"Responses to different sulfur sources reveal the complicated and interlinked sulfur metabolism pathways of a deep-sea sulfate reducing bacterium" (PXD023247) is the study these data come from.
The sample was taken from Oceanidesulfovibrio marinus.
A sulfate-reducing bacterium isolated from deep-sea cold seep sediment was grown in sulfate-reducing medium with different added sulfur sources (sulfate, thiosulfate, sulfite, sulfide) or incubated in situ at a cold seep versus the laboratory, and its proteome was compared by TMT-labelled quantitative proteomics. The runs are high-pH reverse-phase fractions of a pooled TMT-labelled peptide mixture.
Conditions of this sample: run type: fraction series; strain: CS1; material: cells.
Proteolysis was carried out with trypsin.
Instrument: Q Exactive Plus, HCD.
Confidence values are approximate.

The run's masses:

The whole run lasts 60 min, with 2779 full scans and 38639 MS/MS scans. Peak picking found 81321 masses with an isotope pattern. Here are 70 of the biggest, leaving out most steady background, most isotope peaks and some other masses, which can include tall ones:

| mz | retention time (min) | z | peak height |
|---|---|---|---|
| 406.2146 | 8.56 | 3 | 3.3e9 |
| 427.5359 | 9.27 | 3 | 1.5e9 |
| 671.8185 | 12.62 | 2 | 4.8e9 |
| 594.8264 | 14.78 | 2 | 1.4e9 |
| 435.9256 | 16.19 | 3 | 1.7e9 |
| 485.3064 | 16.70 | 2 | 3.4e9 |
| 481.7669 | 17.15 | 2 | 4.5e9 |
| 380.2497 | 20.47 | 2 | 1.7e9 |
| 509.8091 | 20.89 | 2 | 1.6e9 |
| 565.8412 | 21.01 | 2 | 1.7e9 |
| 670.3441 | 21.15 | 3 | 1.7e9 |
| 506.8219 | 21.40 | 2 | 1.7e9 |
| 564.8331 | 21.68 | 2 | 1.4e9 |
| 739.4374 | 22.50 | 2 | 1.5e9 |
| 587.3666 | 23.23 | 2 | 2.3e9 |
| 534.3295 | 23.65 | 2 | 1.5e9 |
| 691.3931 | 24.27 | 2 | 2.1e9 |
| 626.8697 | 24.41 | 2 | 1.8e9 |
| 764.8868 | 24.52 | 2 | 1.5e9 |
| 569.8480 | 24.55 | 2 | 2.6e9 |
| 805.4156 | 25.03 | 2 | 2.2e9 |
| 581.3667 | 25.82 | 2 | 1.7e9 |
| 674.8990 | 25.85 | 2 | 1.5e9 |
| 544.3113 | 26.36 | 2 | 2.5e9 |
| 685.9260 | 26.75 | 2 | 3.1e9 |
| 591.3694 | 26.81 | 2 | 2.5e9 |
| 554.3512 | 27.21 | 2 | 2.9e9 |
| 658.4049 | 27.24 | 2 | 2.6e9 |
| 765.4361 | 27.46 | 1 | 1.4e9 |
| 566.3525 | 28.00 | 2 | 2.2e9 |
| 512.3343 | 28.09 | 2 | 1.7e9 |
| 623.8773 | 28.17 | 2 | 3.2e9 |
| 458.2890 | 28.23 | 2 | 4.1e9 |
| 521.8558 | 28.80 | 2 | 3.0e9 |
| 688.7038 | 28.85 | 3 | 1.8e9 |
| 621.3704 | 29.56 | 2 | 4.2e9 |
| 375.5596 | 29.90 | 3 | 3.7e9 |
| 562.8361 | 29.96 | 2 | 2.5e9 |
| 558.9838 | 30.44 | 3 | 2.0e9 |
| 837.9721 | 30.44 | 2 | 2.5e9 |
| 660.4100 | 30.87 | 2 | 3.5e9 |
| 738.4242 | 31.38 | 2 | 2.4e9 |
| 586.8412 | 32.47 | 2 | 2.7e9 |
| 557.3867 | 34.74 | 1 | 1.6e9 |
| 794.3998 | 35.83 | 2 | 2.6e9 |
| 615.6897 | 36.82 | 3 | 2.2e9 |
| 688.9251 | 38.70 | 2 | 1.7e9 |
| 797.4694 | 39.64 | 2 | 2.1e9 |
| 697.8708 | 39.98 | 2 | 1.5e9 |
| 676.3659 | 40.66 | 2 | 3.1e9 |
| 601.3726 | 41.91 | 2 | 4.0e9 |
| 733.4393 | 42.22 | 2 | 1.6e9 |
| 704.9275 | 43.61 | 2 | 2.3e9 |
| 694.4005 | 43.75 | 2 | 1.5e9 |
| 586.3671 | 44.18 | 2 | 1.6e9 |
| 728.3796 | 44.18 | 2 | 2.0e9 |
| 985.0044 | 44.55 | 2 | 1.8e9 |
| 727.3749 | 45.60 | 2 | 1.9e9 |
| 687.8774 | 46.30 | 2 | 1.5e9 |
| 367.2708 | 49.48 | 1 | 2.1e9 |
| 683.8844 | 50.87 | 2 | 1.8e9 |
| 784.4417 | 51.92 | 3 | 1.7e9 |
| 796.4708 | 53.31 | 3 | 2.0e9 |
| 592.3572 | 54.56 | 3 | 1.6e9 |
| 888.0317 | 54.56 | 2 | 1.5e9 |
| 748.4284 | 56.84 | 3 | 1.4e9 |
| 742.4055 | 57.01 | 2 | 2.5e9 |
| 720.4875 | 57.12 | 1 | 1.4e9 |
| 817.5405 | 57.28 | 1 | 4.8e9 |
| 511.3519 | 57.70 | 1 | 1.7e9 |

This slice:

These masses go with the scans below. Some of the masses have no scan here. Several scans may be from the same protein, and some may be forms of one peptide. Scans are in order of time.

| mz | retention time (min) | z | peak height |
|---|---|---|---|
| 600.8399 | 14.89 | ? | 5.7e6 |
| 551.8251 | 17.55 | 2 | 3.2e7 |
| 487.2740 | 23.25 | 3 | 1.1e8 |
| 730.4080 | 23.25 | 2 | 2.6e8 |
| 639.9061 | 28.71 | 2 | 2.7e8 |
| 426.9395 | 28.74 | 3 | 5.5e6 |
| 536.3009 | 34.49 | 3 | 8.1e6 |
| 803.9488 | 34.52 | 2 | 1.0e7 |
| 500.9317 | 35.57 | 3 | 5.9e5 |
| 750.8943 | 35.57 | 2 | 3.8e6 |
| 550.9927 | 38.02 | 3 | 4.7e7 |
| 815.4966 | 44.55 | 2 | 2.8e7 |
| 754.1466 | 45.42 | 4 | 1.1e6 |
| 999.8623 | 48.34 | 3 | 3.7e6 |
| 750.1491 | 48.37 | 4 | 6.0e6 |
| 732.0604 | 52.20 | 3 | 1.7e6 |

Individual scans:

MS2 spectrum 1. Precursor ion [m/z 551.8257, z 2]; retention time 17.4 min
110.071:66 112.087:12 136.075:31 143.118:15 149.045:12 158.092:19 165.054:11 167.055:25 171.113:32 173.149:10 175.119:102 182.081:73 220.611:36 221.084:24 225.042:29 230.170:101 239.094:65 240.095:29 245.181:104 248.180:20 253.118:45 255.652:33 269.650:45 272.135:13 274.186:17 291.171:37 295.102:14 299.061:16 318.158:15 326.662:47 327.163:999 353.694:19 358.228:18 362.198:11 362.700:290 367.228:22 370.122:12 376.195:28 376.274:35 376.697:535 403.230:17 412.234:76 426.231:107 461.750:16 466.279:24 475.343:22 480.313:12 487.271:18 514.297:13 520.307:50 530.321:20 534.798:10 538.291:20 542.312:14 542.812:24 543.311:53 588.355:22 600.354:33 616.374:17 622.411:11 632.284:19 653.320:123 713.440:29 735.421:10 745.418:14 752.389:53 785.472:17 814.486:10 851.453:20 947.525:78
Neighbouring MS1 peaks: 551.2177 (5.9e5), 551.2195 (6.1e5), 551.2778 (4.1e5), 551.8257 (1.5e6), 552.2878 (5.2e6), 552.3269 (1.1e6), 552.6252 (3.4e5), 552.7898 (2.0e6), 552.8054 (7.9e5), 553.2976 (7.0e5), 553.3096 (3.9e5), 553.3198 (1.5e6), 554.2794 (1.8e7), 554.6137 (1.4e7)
Peptide matches: {"(tmt)-AGEILTNR": 0.80}
Fragment ions: 175.119 y_1+, 616.374 y_5+, 745.418 y_6+, 358.228 b_2+, 487.271 b_3+, 600.354 b_4+, 713.440 b_5+, 814.486 b_6+, 158.092 y_1-NH3+, 272.135 y_2-NH3+, 543.311 precursor-NH3++, 112.087 imm. R-NH3, 230.170 whole tag

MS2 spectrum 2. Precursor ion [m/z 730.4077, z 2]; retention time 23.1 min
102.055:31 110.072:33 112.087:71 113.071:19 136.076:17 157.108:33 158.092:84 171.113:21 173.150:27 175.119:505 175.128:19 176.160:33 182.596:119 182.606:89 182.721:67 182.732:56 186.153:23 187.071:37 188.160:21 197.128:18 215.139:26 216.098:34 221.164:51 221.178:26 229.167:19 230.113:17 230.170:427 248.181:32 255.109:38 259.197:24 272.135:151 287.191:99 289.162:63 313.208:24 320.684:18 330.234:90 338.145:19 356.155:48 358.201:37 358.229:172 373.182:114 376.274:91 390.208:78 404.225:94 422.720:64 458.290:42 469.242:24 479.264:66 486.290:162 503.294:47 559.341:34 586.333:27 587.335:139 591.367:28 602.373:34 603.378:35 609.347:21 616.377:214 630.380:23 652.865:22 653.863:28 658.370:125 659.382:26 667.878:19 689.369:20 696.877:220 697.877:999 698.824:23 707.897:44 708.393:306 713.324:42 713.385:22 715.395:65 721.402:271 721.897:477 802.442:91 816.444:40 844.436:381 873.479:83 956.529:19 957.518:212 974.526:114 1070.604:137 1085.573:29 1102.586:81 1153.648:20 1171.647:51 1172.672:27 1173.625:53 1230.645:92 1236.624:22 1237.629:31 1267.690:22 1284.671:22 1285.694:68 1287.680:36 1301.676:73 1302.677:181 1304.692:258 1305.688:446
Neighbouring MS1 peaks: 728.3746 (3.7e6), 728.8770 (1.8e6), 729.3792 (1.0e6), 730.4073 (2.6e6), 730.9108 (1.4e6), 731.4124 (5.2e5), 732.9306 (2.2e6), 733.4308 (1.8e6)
Peptide matches: {"(tmt)-GAQTAGEILTNR": 0.99}
Fragment ions: 175.119 y_1+, 289.162 y_2+, 390.208 y_3+, 503.294 y_4+, 616.377 y_5+, 802.442 y_7+, 873.479 y_8+, 974.526 y_9+, 1102.586 y_10+, 1173.625 y_11+, 287.191 b_1+, 358.229 b_2+, 486.290 b_3+, 587.335 b_4+, 658.370 b_5+, 715.395 b_6+, 844.436 b_7+, 957.518 b_8+, 1070.604 b_9+, 1171.647 b_10+, 1285.694 b_11+, 157.108 y_1-H2O+, 158.092 y_1-NH3+, 272.135 y_2-NH3+, 373.182 y_3-NH3+, 1153.648 b_10-H2O+, 1267.690 b_11-H2O+, 259.197 a_1+, 330.234 a_2+, 458.290 a_3+, 559.341 a_4+, 630.380 a_5+, 816.444 a_7+, 721.402 precursor-H2O++, 721.897 precursor-NH3++, 187.071 int GE, 197.128 int LT-H2O, 215.139 int LT, 216.098 int TN, 230.113 int QT, 102.055 imm. E, 112.087 imm. R-NH3, 230.170 whole tag

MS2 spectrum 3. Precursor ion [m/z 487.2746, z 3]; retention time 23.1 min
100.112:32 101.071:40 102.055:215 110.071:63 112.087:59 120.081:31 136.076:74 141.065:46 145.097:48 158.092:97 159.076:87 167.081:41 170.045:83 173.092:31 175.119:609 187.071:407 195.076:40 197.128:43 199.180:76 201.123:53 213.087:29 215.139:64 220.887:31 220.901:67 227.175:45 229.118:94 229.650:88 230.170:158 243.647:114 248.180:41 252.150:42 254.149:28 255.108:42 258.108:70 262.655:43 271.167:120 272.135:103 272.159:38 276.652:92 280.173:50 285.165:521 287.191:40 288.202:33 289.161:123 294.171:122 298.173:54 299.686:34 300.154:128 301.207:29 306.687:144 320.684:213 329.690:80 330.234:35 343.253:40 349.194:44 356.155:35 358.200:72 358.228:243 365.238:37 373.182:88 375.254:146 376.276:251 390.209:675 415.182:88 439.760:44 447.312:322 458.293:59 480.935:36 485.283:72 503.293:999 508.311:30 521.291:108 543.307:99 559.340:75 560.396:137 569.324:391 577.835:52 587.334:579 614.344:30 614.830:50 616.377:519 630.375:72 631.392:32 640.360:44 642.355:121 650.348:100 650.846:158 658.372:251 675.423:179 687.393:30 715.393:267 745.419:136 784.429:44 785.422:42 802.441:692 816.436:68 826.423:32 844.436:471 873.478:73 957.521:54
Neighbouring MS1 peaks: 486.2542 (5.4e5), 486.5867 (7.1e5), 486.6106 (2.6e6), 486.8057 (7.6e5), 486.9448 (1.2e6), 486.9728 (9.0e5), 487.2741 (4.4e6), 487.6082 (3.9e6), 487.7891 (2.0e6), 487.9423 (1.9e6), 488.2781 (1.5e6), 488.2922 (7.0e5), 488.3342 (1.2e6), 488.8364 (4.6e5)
Same neutral mass as scan 2, at another charge and at about the same time. Shared peaks include that scan's b_8+, y_1+, y_2+, y_3+, y_4+, y_5+, y_7+ and y_8+.
Peptide matches: {"(tmt)-GAQTAGEILTNR": 0.99}
Fragment ions: 175.119 y_1+, 289.161 y_2+, 390.209 y_3+, 503.293 y_4+, 252.150 y_4++, 616.377 y_5+, 745.419 y_6+, 802.441 y_7+, 873.478 y_8+, 287.191 b_1+, 358.228 b_2+, 587.334 b_4+, 658.372 b_5+, 715.393 b_6+, 844.436 b_7+, 957.521 b_8+, 158.092 y_1-NH3+, 272.135 y_2-NH3+, 373.182 y_3-NH3+, 485.283 y_4-H2O+, 299.686 y_5-H2O++, 784.429 y_7-H2O+, 569.324 b_4-H2O+, 640.360 b_5-H2O+, 826.423 b_7-H2O+, 330.234 a_2+, 458.293 a_3+, 559.340 a_4+, 630.375 a_5+, 687.393 a_6+, 816.436 a_7+, 145.097 int TA-CO, 159.076 int GE-CO, 173.092 int TA, 187.071 int GE, 197.128 int LT-H2O, 199.180 int IL-CO, 215.139 int LT, 227.175 int IL, 258.108 int AGE, 300.154 int GEI, 101.071 imm. Q, 102.055 imm. E, 112.087 imm. R-NH3, 230.170 whole tag

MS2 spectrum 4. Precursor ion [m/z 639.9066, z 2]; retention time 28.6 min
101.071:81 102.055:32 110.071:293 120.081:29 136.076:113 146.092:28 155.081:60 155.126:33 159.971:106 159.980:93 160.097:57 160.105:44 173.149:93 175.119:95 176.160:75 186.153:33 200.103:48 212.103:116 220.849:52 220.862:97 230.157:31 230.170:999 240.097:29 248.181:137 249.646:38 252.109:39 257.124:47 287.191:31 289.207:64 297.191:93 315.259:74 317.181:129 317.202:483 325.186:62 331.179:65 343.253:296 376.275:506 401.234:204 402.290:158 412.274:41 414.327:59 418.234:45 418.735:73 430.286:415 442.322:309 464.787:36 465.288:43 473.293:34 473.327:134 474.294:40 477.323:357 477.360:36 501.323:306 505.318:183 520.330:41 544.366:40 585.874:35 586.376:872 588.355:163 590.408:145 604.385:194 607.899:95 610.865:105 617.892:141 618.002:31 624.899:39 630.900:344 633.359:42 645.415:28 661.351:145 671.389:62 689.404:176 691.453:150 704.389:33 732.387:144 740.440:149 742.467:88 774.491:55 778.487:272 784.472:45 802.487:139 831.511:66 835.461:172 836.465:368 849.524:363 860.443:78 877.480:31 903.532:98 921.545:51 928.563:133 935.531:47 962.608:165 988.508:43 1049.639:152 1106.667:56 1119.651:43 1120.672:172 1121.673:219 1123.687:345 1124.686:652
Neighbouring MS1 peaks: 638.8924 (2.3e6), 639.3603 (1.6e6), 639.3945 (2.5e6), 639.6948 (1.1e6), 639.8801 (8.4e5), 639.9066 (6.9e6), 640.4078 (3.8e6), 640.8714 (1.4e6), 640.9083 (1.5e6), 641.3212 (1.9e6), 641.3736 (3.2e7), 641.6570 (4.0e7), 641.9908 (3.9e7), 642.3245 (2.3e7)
Peptide matches: {"(tmt)-SIASTITK(tmt)": 0.99}
Fragment ions: 376.275 y_1+, 477.323 y_2+, 590.408 y_3+, 691.453 y_4+, 778.487 y_5+, 849.524 y_6+, 962.608 y_7+, 317.202 b_1+, 430.286 b_2+, 501.323 b_3+, 588.355 b_4+, 689.404 b_5+, 802.487 b_6+, 903.532 b_7+, 831.511 y_6-H2O+, 473.293 y_7-NH3++, 412.274 b_2-H2O+, 671.389 b_5-H2O+, 784.472 b_6-H2O+, 289.207 a_1+, 402.290 a_2+, 473.327 a_3+, 630.900 precursor-H2O++, 230.170 whole tag
Probably co-isolated: (tmt)-GNPYAQQPGGIVEK(tmt)/3 at m/z 639.36, with 401.234 b_2+, 505.318 y_2+, 604.385 y_3+, 661.351 b_4+, 732.387 b_5+, 774.491 y_5+, 860.443 b_6+, 928.563 y_7+, 988.508 b_7+

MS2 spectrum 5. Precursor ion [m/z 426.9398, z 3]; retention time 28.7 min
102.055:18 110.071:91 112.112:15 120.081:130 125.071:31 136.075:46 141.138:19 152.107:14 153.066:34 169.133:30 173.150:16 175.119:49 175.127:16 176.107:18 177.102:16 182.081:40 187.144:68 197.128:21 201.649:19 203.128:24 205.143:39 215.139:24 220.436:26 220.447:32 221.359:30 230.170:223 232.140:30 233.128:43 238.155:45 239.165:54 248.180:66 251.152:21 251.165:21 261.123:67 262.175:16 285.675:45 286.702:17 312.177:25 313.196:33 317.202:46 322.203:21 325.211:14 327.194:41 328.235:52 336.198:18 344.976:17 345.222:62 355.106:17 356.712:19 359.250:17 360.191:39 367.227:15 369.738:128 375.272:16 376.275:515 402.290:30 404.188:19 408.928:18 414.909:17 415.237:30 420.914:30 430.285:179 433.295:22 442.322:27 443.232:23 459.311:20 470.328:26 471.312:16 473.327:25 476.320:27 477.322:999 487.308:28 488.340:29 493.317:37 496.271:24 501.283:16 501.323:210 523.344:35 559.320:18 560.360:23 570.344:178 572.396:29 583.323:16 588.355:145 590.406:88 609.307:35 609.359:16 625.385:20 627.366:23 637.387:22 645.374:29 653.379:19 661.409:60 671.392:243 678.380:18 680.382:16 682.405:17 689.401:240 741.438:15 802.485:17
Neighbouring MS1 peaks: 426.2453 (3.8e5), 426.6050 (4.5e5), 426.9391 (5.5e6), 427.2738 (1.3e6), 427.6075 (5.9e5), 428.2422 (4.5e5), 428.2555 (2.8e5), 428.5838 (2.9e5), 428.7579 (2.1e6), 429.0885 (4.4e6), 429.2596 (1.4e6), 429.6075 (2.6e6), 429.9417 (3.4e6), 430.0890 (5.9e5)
Same neutral mass as scan 4, at another charge and at about the same time. Recurring here: scan 4's b_2+, b_3+, b_4+, b_5+, b_6+, y_1+, y_2+ and y_3+.
Peptide matches: {"(tmt)-SIASTITK(tmt)": 0.99}
Fragment ions: 376.275 y_1+, 477.322 y_2+, 239.165 y_2++, 590.406 y_3+, 317.202 b_1+, 430.285 b_2+, 501.323 b_3+, 588.355 b_4+, 689.401 b_5+, 802.485 b_6+, 359.250 y_1-NH3+, 459.311 y_2-H2O+, 572.396 y_3-H2O+, 286.702 y_3-H2O++, 570.344 b_4-H2O+, 671.392 b_5-H2O+, 402.290 a_2+, 473.327 a_3+, 560.360 a_4+, 661.409 a_5+, 187.144 int TI-CO, 197.128 int TI-H2O, 215.139 int TI, 230.170 whole tag

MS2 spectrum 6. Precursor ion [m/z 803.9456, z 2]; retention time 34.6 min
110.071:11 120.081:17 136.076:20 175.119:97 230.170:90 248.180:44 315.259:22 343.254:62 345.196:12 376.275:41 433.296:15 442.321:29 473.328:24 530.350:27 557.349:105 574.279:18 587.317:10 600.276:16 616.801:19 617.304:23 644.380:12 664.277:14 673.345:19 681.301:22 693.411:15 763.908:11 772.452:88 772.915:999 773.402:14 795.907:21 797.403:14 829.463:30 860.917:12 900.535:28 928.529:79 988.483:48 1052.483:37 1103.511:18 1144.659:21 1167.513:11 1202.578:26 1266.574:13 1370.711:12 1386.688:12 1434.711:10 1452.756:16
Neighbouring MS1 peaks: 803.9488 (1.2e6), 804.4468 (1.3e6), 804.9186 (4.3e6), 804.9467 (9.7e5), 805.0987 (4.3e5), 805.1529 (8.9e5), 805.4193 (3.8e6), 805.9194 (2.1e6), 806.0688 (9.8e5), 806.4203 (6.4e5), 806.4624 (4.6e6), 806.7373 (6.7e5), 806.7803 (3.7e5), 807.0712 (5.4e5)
Peptide matches: {"(tmt)-DIEAATAC(cam)LGK(tmt)": 0.90}
Fragment ions: 376.275 y_1+, 433.296 y_2+, 345.196 b_1+, 587.317 b_3+, 230.170 whole tag

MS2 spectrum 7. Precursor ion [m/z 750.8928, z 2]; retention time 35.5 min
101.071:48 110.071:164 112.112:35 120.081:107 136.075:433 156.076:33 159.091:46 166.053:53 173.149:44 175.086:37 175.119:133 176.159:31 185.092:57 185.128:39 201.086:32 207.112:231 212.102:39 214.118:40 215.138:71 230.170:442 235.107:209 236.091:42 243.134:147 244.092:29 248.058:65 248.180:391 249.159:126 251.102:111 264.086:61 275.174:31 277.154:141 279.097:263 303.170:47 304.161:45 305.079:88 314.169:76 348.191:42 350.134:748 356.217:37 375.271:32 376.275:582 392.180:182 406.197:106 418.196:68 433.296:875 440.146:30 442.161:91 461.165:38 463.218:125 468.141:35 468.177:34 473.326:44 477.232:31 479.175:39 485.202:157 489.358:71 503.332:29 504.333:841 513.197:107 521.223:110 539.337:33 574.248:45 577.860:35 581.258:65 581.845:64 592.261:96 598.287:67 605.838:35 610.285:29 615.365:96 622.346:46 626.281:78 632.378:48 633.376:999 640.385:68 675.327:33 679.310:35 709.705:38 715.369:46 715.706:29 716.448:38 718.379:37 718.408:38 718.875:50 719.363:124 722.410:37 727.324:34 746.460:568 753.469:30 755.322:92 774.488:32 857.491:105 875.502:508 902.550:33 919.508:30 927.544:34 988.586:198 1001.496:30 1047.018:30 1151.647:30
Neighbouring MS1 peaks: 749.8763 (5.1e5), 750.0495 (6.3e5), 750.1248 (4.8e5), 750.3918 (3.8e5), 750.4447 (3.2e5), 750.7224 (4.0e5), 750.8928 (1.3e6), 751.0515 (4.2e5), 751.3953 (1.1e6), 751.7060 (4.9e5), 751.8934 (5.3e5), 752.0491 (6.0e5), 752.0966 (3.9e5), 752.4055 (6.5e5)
Peptide matches: {"AYDYLEIEAGK(tmt)": 0.99}
Fragment ions: 376.275 y_1+, 433.296 y_2+, 504.333 y_3+, 633.376 y_4+, 746.460 y_5+, 875.502 y_6+, 988.586 y_7+, 1151.647 y_8+, 715.369 y_10++, 235.107 b_2+, 350.134 b_3+, 513.197 b_4+, 626.281 b_5+, 755.322 b_6+, 615.365 y_4-H2O+, 857.491 y_6-H2O+, 207.112 a_2+, 485.202 a_4+, 598.287 a_5+, 727.324 a_6+, 201.086 int EA, 215.138 int LE-CO, 243.134 int LE, 249.159 int YL-CO, 251.102 int YD-CO, 277.154 int YL, 279.097 int YD, 314.169 int IEA, 356.217 int LEI, 392.180 int DYL, 406.197 int YLE, 442.161 int YDY, 521.223 int DYLE, 136.075 imm. Y, 230.170 whole tag

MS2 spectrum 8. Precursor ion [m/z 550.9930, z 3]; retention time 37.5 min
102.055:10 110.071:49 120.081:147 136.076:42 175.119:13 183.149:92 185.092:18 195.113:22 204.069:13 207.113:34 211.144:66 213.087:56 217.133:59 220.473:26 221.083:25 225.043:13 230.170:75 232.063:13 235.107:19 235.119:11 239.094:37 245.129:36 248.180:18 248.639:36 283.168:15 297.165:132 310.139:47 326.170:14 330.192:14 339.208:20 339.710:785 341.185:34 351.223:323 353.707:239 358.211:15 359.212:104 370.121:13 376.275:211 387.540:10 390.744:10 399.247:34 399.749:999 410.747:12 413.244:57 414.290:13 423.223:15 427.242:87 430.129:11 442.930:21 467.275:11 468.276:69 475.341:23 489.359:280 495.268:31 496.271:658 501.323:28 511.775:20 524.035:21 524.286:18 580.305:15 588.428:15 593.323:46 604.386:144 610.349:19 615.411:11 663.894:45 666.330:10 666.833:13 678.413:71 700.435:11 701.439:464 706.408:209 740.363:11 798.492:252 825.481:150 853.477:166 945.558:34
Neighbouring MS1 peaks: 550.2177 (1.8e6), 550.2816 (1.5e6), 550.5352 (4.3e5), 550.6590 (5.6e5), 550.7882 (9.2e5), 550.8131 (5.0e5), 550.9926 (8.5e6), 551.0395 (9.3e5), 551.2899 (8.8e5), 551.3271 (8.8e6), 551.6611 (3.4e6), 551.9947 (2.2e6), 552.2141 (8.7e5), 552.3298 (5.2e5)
Peptide matches: {"(tmt)-EHPLFPPDLK(tmt)": 0.99}
Fragment ions: 376.275 y_1+, 489.359 y_2+, 604.386 y_3+, 701.439 y_4+, 351.223 y_4++, 798.492 y_5+, 399.749 y_5++, 945.558 y_6+, 359.212 b_1+, 496.271 b_2+, 248.639 b_2++, 593.323 b_3+, 297.165 b_3++, 706.408 b_4+, 353.707 b_4++, 853.477 b_5+, 427.242 b_5++, 390.744 y_5-H2O++, 468.276 a_2+, 678.413 a_4+, 825.481 a_5+, 183.149 int PL-CO, 185.092 int PD-CO, 195.113 int PP, 211.144 int PL, 213.087 int PD, 217.133 int FP-CO, 235.119 int HP, 245.129 int FP, 310.139 int PPD, 326.170 int PDL, 358.211 int PLF, 423.223 int PPDL, 495.268 int HPLF, 102.055 imm. E, 110.071 imm. H, 120.081 imm. F, 230.170 whole tag

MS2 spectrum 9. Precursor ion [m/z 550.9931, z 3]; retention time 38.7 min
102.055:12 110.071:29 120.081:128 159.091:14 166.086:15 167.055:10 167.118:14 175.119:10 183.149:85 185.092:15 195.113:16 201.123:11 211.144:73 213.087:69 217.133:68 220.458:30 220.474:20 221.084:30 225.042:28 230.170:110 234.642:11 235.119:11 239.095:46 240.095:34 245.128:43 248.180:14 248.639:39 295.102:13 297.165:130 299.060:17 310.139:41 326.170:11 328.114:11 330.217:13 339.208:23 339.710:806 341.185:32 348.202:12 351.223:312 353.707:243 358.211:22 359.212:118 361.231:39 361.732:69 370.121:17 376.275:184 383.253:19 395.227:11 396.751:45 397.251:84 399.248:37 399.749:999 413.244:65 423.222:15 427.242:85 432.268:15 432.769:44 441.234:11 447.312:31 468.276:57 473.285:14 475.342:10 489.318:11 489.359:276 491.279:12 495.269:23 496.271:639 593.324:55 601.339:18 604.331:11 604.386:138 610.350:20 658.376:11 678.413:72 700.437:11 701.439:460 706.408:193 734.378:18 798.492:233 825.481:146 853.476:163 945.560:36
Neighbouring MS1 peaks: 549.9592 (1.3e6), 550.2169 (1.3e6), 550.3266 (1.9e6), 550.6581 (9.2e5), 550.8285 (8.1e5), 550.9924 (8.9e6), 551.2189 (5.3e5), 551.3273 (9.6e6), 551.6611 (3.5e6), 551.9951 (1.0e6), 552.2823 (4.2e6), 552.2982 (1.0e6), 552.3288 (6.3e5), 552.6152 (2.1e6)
Same precursor as scan 8. Shared peaks include that scan's y_1+, y_2+, y_3+, y_4+, y_4++, y_5+, y_5++ and y_6+.
Peptide matches: {"(tmt)-EHPLFPPDLK(tmt)": 0.99}
Fragment ions: 376.275 y_1+, 489.359 y_2+, 604.386 y_3+, 701.439 y_4+, 351.223 y_4++, 798.492 y_5+, 399.749 y_5++, 945.560 y_6+, 473.285 y_6++, 359.212 b_1+, 496.271 b_2+, 248.639 b_2++, 593.324 b_3+, 297.165 b_3++, 706.408 b_4+, 353.707 b_4++, 853.476 b_5+, 427.242 b_5++, 468.276 a_2+, 678.413 a_4+, 825.481 a_5+, 167.118 int PP-CO, 183.149 int PL-CO, 185.092 int PD-CO, 195.113 int PP, 211.144 int PL, 213.087 int PD, 217.133 int FP-CO, 235.119 int HP, 245.128 int FP, 310.139 int PPD, 326.170 int PDL, 348.202 int HPL, 358.211 int PLF, 423.222 int PPDL, 495.269 int HPLF, 102.055 imm. E, 110.071 imm. H, 120.081 imm. F, 230.170 whole tag

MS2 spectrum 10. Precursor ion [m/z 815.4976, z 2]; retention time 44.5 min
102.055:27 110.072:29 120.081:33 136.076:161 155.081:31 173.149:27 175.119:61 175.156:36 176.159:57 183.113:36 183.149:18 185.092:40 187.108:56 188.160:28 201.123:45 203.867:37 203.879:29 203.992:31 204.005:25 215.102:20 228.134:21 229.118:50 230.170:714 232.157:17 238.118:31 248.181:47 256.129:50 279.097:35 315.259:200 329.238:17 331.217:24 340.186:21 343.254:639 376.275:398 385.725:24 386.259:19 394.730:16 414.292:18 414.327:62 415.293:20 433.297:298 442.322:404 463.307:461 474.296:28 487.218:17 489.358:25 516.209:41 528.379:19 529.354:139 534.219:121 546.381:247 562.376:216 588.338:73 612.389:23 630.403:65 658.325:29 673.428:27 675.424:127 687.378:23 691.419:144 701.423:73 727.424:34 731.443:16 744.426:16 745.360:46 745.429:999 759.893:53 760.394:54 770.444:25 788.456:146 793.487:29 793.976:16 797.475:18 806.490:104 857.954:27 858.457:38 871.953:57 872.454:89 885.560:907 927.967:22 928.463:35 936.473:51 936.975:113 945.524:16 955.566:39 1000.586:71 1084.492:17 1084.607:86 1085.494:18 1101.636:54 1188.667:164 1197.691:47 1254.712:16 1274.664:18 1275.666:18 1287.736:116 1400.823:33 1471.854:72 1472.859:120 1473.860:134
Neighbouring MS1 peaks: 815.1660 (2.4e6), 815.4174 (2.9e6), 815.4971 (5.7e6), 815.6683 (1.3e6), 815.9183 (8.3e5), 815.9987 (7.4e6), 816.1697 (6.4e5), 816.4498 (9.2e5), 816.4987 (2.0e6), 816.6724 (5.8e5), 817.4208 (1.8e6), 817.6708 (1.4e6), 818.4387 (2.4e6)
Peptide matches: unidentified

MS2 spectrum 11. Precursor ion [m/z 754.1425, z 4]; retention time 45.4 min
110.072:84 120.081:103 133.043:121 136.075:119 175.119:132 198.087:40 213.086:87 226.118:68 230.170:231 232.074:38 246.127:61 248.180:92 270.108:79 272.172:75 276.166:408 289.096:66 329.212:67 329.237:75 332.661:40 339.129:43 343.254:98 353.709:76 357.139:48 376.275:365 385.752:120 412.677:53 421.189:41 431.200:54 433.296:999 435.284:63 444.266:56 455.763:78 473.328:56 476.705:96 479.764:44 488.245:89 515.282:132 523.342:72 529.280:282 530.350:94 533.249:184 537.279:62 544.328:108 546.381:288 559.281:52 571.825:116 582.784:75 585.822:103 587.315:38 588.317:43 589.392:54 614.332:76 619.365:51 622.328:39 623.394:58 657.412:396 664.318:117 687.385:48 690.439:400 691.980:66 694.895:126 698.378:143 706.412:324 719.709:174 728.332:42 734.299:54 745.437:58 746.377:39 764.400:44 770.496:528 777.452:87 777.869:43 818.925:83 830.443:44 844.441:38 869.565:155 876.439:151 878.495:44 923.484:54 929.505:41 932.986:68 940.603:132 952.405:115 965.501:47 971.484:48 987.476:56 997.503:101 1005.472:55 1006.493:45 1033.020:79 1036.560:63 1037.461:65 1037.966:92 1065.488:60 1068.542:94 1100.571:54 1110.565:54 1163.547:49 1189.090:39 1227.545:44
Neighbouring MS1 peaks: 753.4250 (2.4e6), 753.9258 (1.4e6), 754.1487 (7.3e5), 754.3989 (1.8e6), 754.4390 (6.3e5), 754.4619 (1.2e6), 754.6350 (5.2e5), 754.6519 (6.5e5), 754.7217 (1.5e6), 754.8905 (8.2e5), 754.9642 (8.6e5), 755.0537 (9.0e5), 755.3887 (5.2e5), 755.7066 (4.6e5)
Peptide matches: {"(tmt)-GM(ox)TEC(cam)QLVDK(tmt)DIEAATAC(cam)LGK(tmt)": 0.90}
Fragment ions: 376.275 y_1+, 433.296 y_2+, 546.381 y_3+, 706.412 y_4+, 353.709 y_4++, 777.452 y_5+, 878.495 y_6+, 664.318 b_4+, 952.405 b_6+, 1065.488 b_7+, 818.925 b_10++, 876.439 b_11++, 932.986 b_12++, 997.503 b_13++, 1033.020 b_14++, 1068.542 b_15++, 588.317 int DK(tmt)D, 687.385 int VDK(tmt)D, 133.043 imm. C(cam), 230.170 whole tag

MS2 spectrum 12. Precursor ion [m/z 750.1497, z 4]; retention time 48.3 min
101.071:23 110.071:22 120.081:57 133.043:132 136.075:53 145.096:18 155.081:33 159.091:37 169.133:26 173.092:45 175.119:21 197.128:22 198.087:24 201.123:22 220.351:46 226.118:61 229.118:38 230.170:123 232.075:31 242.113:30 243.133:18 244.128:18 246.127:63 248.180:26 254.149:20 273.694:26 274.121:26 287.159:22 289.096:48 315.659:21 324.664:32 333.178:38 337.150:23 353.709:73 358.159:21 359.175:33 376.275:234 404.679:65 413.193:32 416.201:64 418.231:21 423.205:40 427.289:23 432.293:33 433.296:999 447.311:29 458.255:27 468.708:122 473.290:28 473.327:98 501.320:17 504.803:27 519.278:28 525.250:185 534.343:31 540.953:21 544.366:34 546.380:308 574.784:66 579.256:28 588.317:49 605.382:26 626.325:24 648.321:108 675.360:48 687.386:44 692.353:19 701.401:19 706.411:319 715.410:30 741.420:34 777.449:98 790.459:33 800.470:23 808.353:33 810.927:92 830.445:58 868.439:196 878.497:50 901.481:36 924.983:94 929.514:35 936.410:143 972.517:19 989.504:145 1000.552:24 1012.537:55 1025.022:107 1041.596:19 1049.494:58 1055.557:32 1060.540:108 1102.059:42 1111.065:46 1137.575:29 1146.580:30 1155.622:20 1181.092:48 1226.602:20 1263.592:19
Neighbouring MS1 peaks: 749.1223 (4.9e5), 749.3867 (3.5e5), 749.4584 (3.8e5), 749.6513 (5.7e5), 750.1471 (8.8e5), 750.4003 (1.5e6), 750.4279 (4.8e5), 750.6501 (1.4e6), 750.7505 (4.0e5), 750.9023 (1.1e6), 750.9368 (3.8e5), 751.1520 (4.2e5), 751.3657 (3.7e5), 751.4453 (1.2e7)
Against scan 11, the neutral mass is about 15.97 Da lighter. Shared peaks include scan 11's y_1+, y_2+, y_3+, y_4+, y_4++, y_5+ and y_6+. Moved by the same mass, divided by the ion's charge: that scan's b_7+ to 1049.494, b_10++ to 810.927, b_11++ to 868.439, b_12++ to 924.983, b_13++ to 989.504.
Peptide matches: {"(tmt)-GMTEC(cam)QLVDK(tmt)DIEAATAC(cam)LGK(tmt)": 0.99}
Fragment ions: 376.275 y_1+, 433.296 y_2+, 546.380 y_3+, 273.694 y_3++, 706.411 y_4+, 353.709 y_4++, 777.449 y_5+, 878.497 y_6+, 418.231 b_2+, 519.278 b_3+, 648.321 b_4+, 808.353 b_5+, 936.410 b_6+, 1049.494 b_7+, 1263.592 b_9+, 810.927 b_10++, 868.439 b_11++, 924.983 b_12++, 989.504 b_13++, 1025.022 b_14++, 1060.540 b_15++, 1111.065 b_16++, 1146.580 b_17++, 1226.602 b_18++, 1102.059 b_16-H2O++, 1137.575 b_17-H2O++, 145.096 int AT-CO, 155.081 int AT-H2O, 173.092 int AT, 201.123 int DI-CO, 226.118 int AAT-H2O, 229.118 int DI, 232.075 int AC(cam), 243.133 int IE, 244.128 int AAT, 246.127 int C(cam)L-CO, 274.121 int C(cam)L, 289.096 int C(cam)Q, 358.159 int DIE, 473.290 int DK(tmt), 588.317 int DK(tmt)D, 687.386 int VDK(tmt)D, 701.401 int DK(tmt)DI, 101.071 imm. Q, 133.043 imm. C(cam), 230.170 whole tag

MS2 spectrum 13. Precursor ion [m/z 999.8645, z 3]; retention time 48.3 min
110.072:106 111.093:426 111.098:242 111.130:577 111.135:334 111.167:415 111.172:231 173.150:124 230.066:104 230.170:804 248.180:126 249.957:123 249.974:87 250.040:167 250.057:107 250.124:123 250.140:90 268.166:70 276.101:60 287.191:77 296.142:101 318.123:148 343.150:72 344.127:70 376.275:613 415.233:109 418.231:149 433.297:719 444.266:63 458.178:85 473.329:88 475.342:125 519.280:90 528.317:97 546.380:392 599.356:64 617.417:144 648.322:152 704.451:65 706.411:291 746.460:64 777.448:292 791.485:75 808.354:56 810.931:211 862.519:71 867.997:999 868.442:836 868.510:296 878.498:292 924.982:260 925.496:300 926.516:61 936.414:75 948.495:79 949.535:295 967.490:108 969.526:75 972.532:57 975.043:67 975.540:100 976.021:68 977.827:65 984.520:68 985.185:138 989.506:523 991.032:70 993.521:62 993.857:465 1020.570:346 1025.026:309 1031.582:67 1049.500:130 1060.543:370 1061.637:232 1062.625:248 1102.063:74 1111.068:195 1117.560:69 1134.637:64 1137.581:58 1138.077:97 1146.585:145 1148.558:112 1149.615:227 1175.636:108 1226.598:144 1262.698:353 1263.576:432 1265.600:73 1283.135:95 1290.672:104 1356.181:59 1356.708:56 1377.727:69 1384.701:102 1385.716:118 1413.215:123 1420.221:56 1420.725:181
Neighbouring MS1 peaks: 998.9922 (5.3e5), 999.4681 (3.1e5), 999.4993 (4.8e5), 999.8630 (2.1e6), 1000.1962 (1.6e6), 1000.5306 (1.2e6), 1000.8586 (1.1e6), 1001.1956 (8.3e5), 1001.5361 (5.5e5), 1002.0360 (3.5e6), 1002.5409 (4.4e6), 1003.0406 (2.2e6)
Same neutral mass as scan 12, in a different charge state and at about the same time. The peaks in common include scan 12's b_17++, b_18++, y_1+, y_2+, y_3+, y_4+, y_5+ and y_6+.
Peptide matches: {"(tmt)-GMTEC(cam)QLVDK(tmt)DIEAATAC(cam)LGK(tmt)": 0.99}
Fragment ions: 376.275 y_1+, 433.297 y_2+, 546.380 y_3+, 706.411 y_4+, 777.448 y_5+, 878.498 y_6+, 949.535 y_7+, 1020.570 y_8+, 1149.615 y_9+, 1262.698 y_10+, 1377.727 y_11+, 867.997 y_12++, 975.043 y_14++, 1031.582 y_15++, 1175.636 y_17++, 1290.672 y_19++, 1356.181 y_20++, 287.191 b_1+, 418.231 b_2+, 519.280 b_3+, 648.322 b_4+, 808.354 b_5+, 936.414 b_6+, 1049.500 b_7+, 1148.558 b_8+, 810.931 b_10++, 868.442 b_11++, 924.982 b_12++, 989.506 b_13++, 1025.026 b_14++, 1060.543 b_15++, 1111.068 b_16++, 1146.585 b_17++, 1226.598 b_18++, 1283.135 b_19++, 1102.063 b_16-H2O++, 1137.581 b_17-H2O++, 1138.077 b_17-NH3++, 993.857 precursor-H2O+++, 230.170 whole tag, 975.540 y_14++ M+1

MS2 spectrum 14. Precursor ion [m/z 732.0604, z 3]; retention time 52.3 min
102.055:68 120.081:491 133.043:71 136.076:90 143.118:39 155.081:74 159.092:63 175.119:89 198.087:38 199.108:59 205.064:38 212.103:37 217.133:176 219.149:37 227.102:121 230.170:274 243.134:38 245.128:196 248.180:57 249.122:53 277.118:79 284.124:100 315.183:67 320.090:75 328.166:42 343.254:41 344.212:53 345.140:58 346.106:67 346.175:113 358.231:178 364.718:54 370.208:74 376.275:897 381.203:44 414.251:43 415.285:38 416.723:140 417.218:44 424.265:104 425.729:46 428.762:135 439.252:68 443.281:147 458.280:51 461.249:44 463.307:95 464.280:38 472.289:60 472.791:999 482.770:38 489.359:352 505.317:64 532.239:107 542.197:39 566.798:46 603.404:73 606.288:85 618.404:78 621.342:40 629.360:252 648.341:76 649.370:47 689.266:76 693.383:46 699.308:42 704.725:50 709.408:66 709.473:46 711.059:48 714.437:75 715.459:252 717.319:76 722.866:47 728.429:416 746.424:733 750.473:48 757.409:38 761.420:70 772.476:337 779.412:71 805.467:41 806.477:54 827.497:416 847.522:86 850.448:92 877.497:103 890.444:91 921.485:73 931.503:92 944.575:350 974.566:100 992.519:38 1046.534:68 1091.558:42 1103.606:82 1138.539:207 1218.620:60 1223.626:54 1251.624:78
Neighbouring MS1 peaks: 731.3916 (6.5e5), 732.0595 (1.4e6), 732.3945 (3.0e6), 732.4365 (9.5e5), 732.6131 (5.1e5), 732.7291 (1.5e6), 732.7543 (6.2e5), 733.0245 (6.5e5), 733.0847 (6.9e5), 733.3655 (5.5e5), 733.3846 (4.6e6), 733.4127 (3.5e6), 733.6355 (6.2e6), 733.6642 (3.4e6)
Peptide matches: {"(tmt)-NVWVVFEN(deam)GM(ox)GPELK(tmt)": 0.90}
Fragment ions: 376.275 y_1+, 489.359 y_2+, 618.404 y_3+, 715.459 y_4+, 358.231 y_4++, 772.476 y_5+, 1091.558 y_8+, 344.212 b_1+, 443.281 b_2+, 629.360 b_3+, 728.429 b_4+, 827.497 b_5+, 974.566 b_6+, 1103.606 b_7+, 415.285 a_2+, 284.124 int GPE, 320.090 int N(deam)GM(ox), 102.055 imm. E, 120.081 imm. F, 159.092 imm. W, 230.170 whole tag

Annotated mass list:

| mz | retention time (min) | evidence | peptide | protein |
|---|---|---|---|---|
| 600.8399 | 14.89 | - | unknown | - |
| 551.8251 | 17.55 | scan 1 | (tmt)-AGEILTNR (uncertain) | Tetratricopeptide repeat-containing protein (A0ABX6NJ99), if the peptide is right |
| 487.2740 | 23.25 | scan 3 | (tmt)-GAQTAGEILTNR | Tetratricopeptide repeat-containing protein (A0ABX6NJ99) |
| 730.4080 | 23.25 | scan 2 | (tmt)-GAQTAGEILTNR | Tetratricopeptide repeat-containing protein (A0ABX6NJ99) |
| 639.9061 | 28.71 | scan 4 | (tmt)-SIASTITK(tmt) | Tetratricopeptide repeat-containing protein (A0ABX6NJ99) |
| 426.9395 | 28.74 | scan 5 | (tmt)-SIASTITK(tmt) | Tetratricopeptide repeat-containing protein (A0ABX6NJ99) |
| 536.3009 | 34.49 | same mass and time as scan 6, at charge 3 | (tmt)-DIEAATAC(cam)LGK(tmt) | Tetratricopeptide repeat-containing protein (A0ABX6NJ99) |
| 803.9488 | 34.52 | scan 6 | (tmt)-DIEAATAC(cam)LGK(tmt) | Tetratricopeptide repeat-containing protein (A0ABX6NJ99) |
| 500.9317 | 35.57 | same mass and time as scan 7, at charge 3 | AYDYLEIEAGK(tmt) | Tetratricopeptide repeat-containing protein (A0ABX6NJ99) |
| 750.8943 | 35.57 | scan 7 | AYDYLEIEAGK(tmt) | Tetratricopeptide repeat-containing protein (A0ABX6NJ99) |
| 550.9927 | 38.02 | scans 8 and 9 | (tmt)-EHPLFPPDLK(tmt) | Glycosyltransferase family 2 protein (A0ABX6NDV1) |
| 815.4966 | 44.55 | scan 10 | unknown | - |
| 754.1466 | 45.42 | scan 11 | (tmt)-GM(ox)TEC(cam)QLVDK(tmt)DIEAATAC(cam)LGK(tmt) | Tetratricopeptide repeat-containing protein (A0ABX6NJ99) |
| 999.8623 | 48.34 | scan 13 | (tmt)-GMTEC(cam)QLVDK(tmt)DIEAATAC(cam)LGK(tmt) | Tetratricopeptide repeat-containing protein (A0ABX6NJ99) |
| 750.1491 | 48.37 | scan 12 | (tmt)-GMTEC(cam)QLVDK(tmt)DIEAATAC(cam)LGK(tmt) | Tetratricopeptide repeat-containing protein (A0ABX6NJ99) |
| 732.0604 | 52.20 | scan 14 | (tmt)-NVWVVFEN(deam)GM(ox)GPELK(tmt) | Tetratricopeptide repeat-containing protein (A0ABX6NJ99) |

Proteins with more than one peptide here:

- Scans 2, 3, 4, 5, 6, 7, 11, 12, 13 and 14: 6 peptides of Tetratricopeptide repeat-containing protein (E8L03_15715, A0ABX6NJ99). These scans cover residues 102-113, 272-292, 301-315, 348-358 and 388-395 of its 490 residues. Scan 1 may belong here too.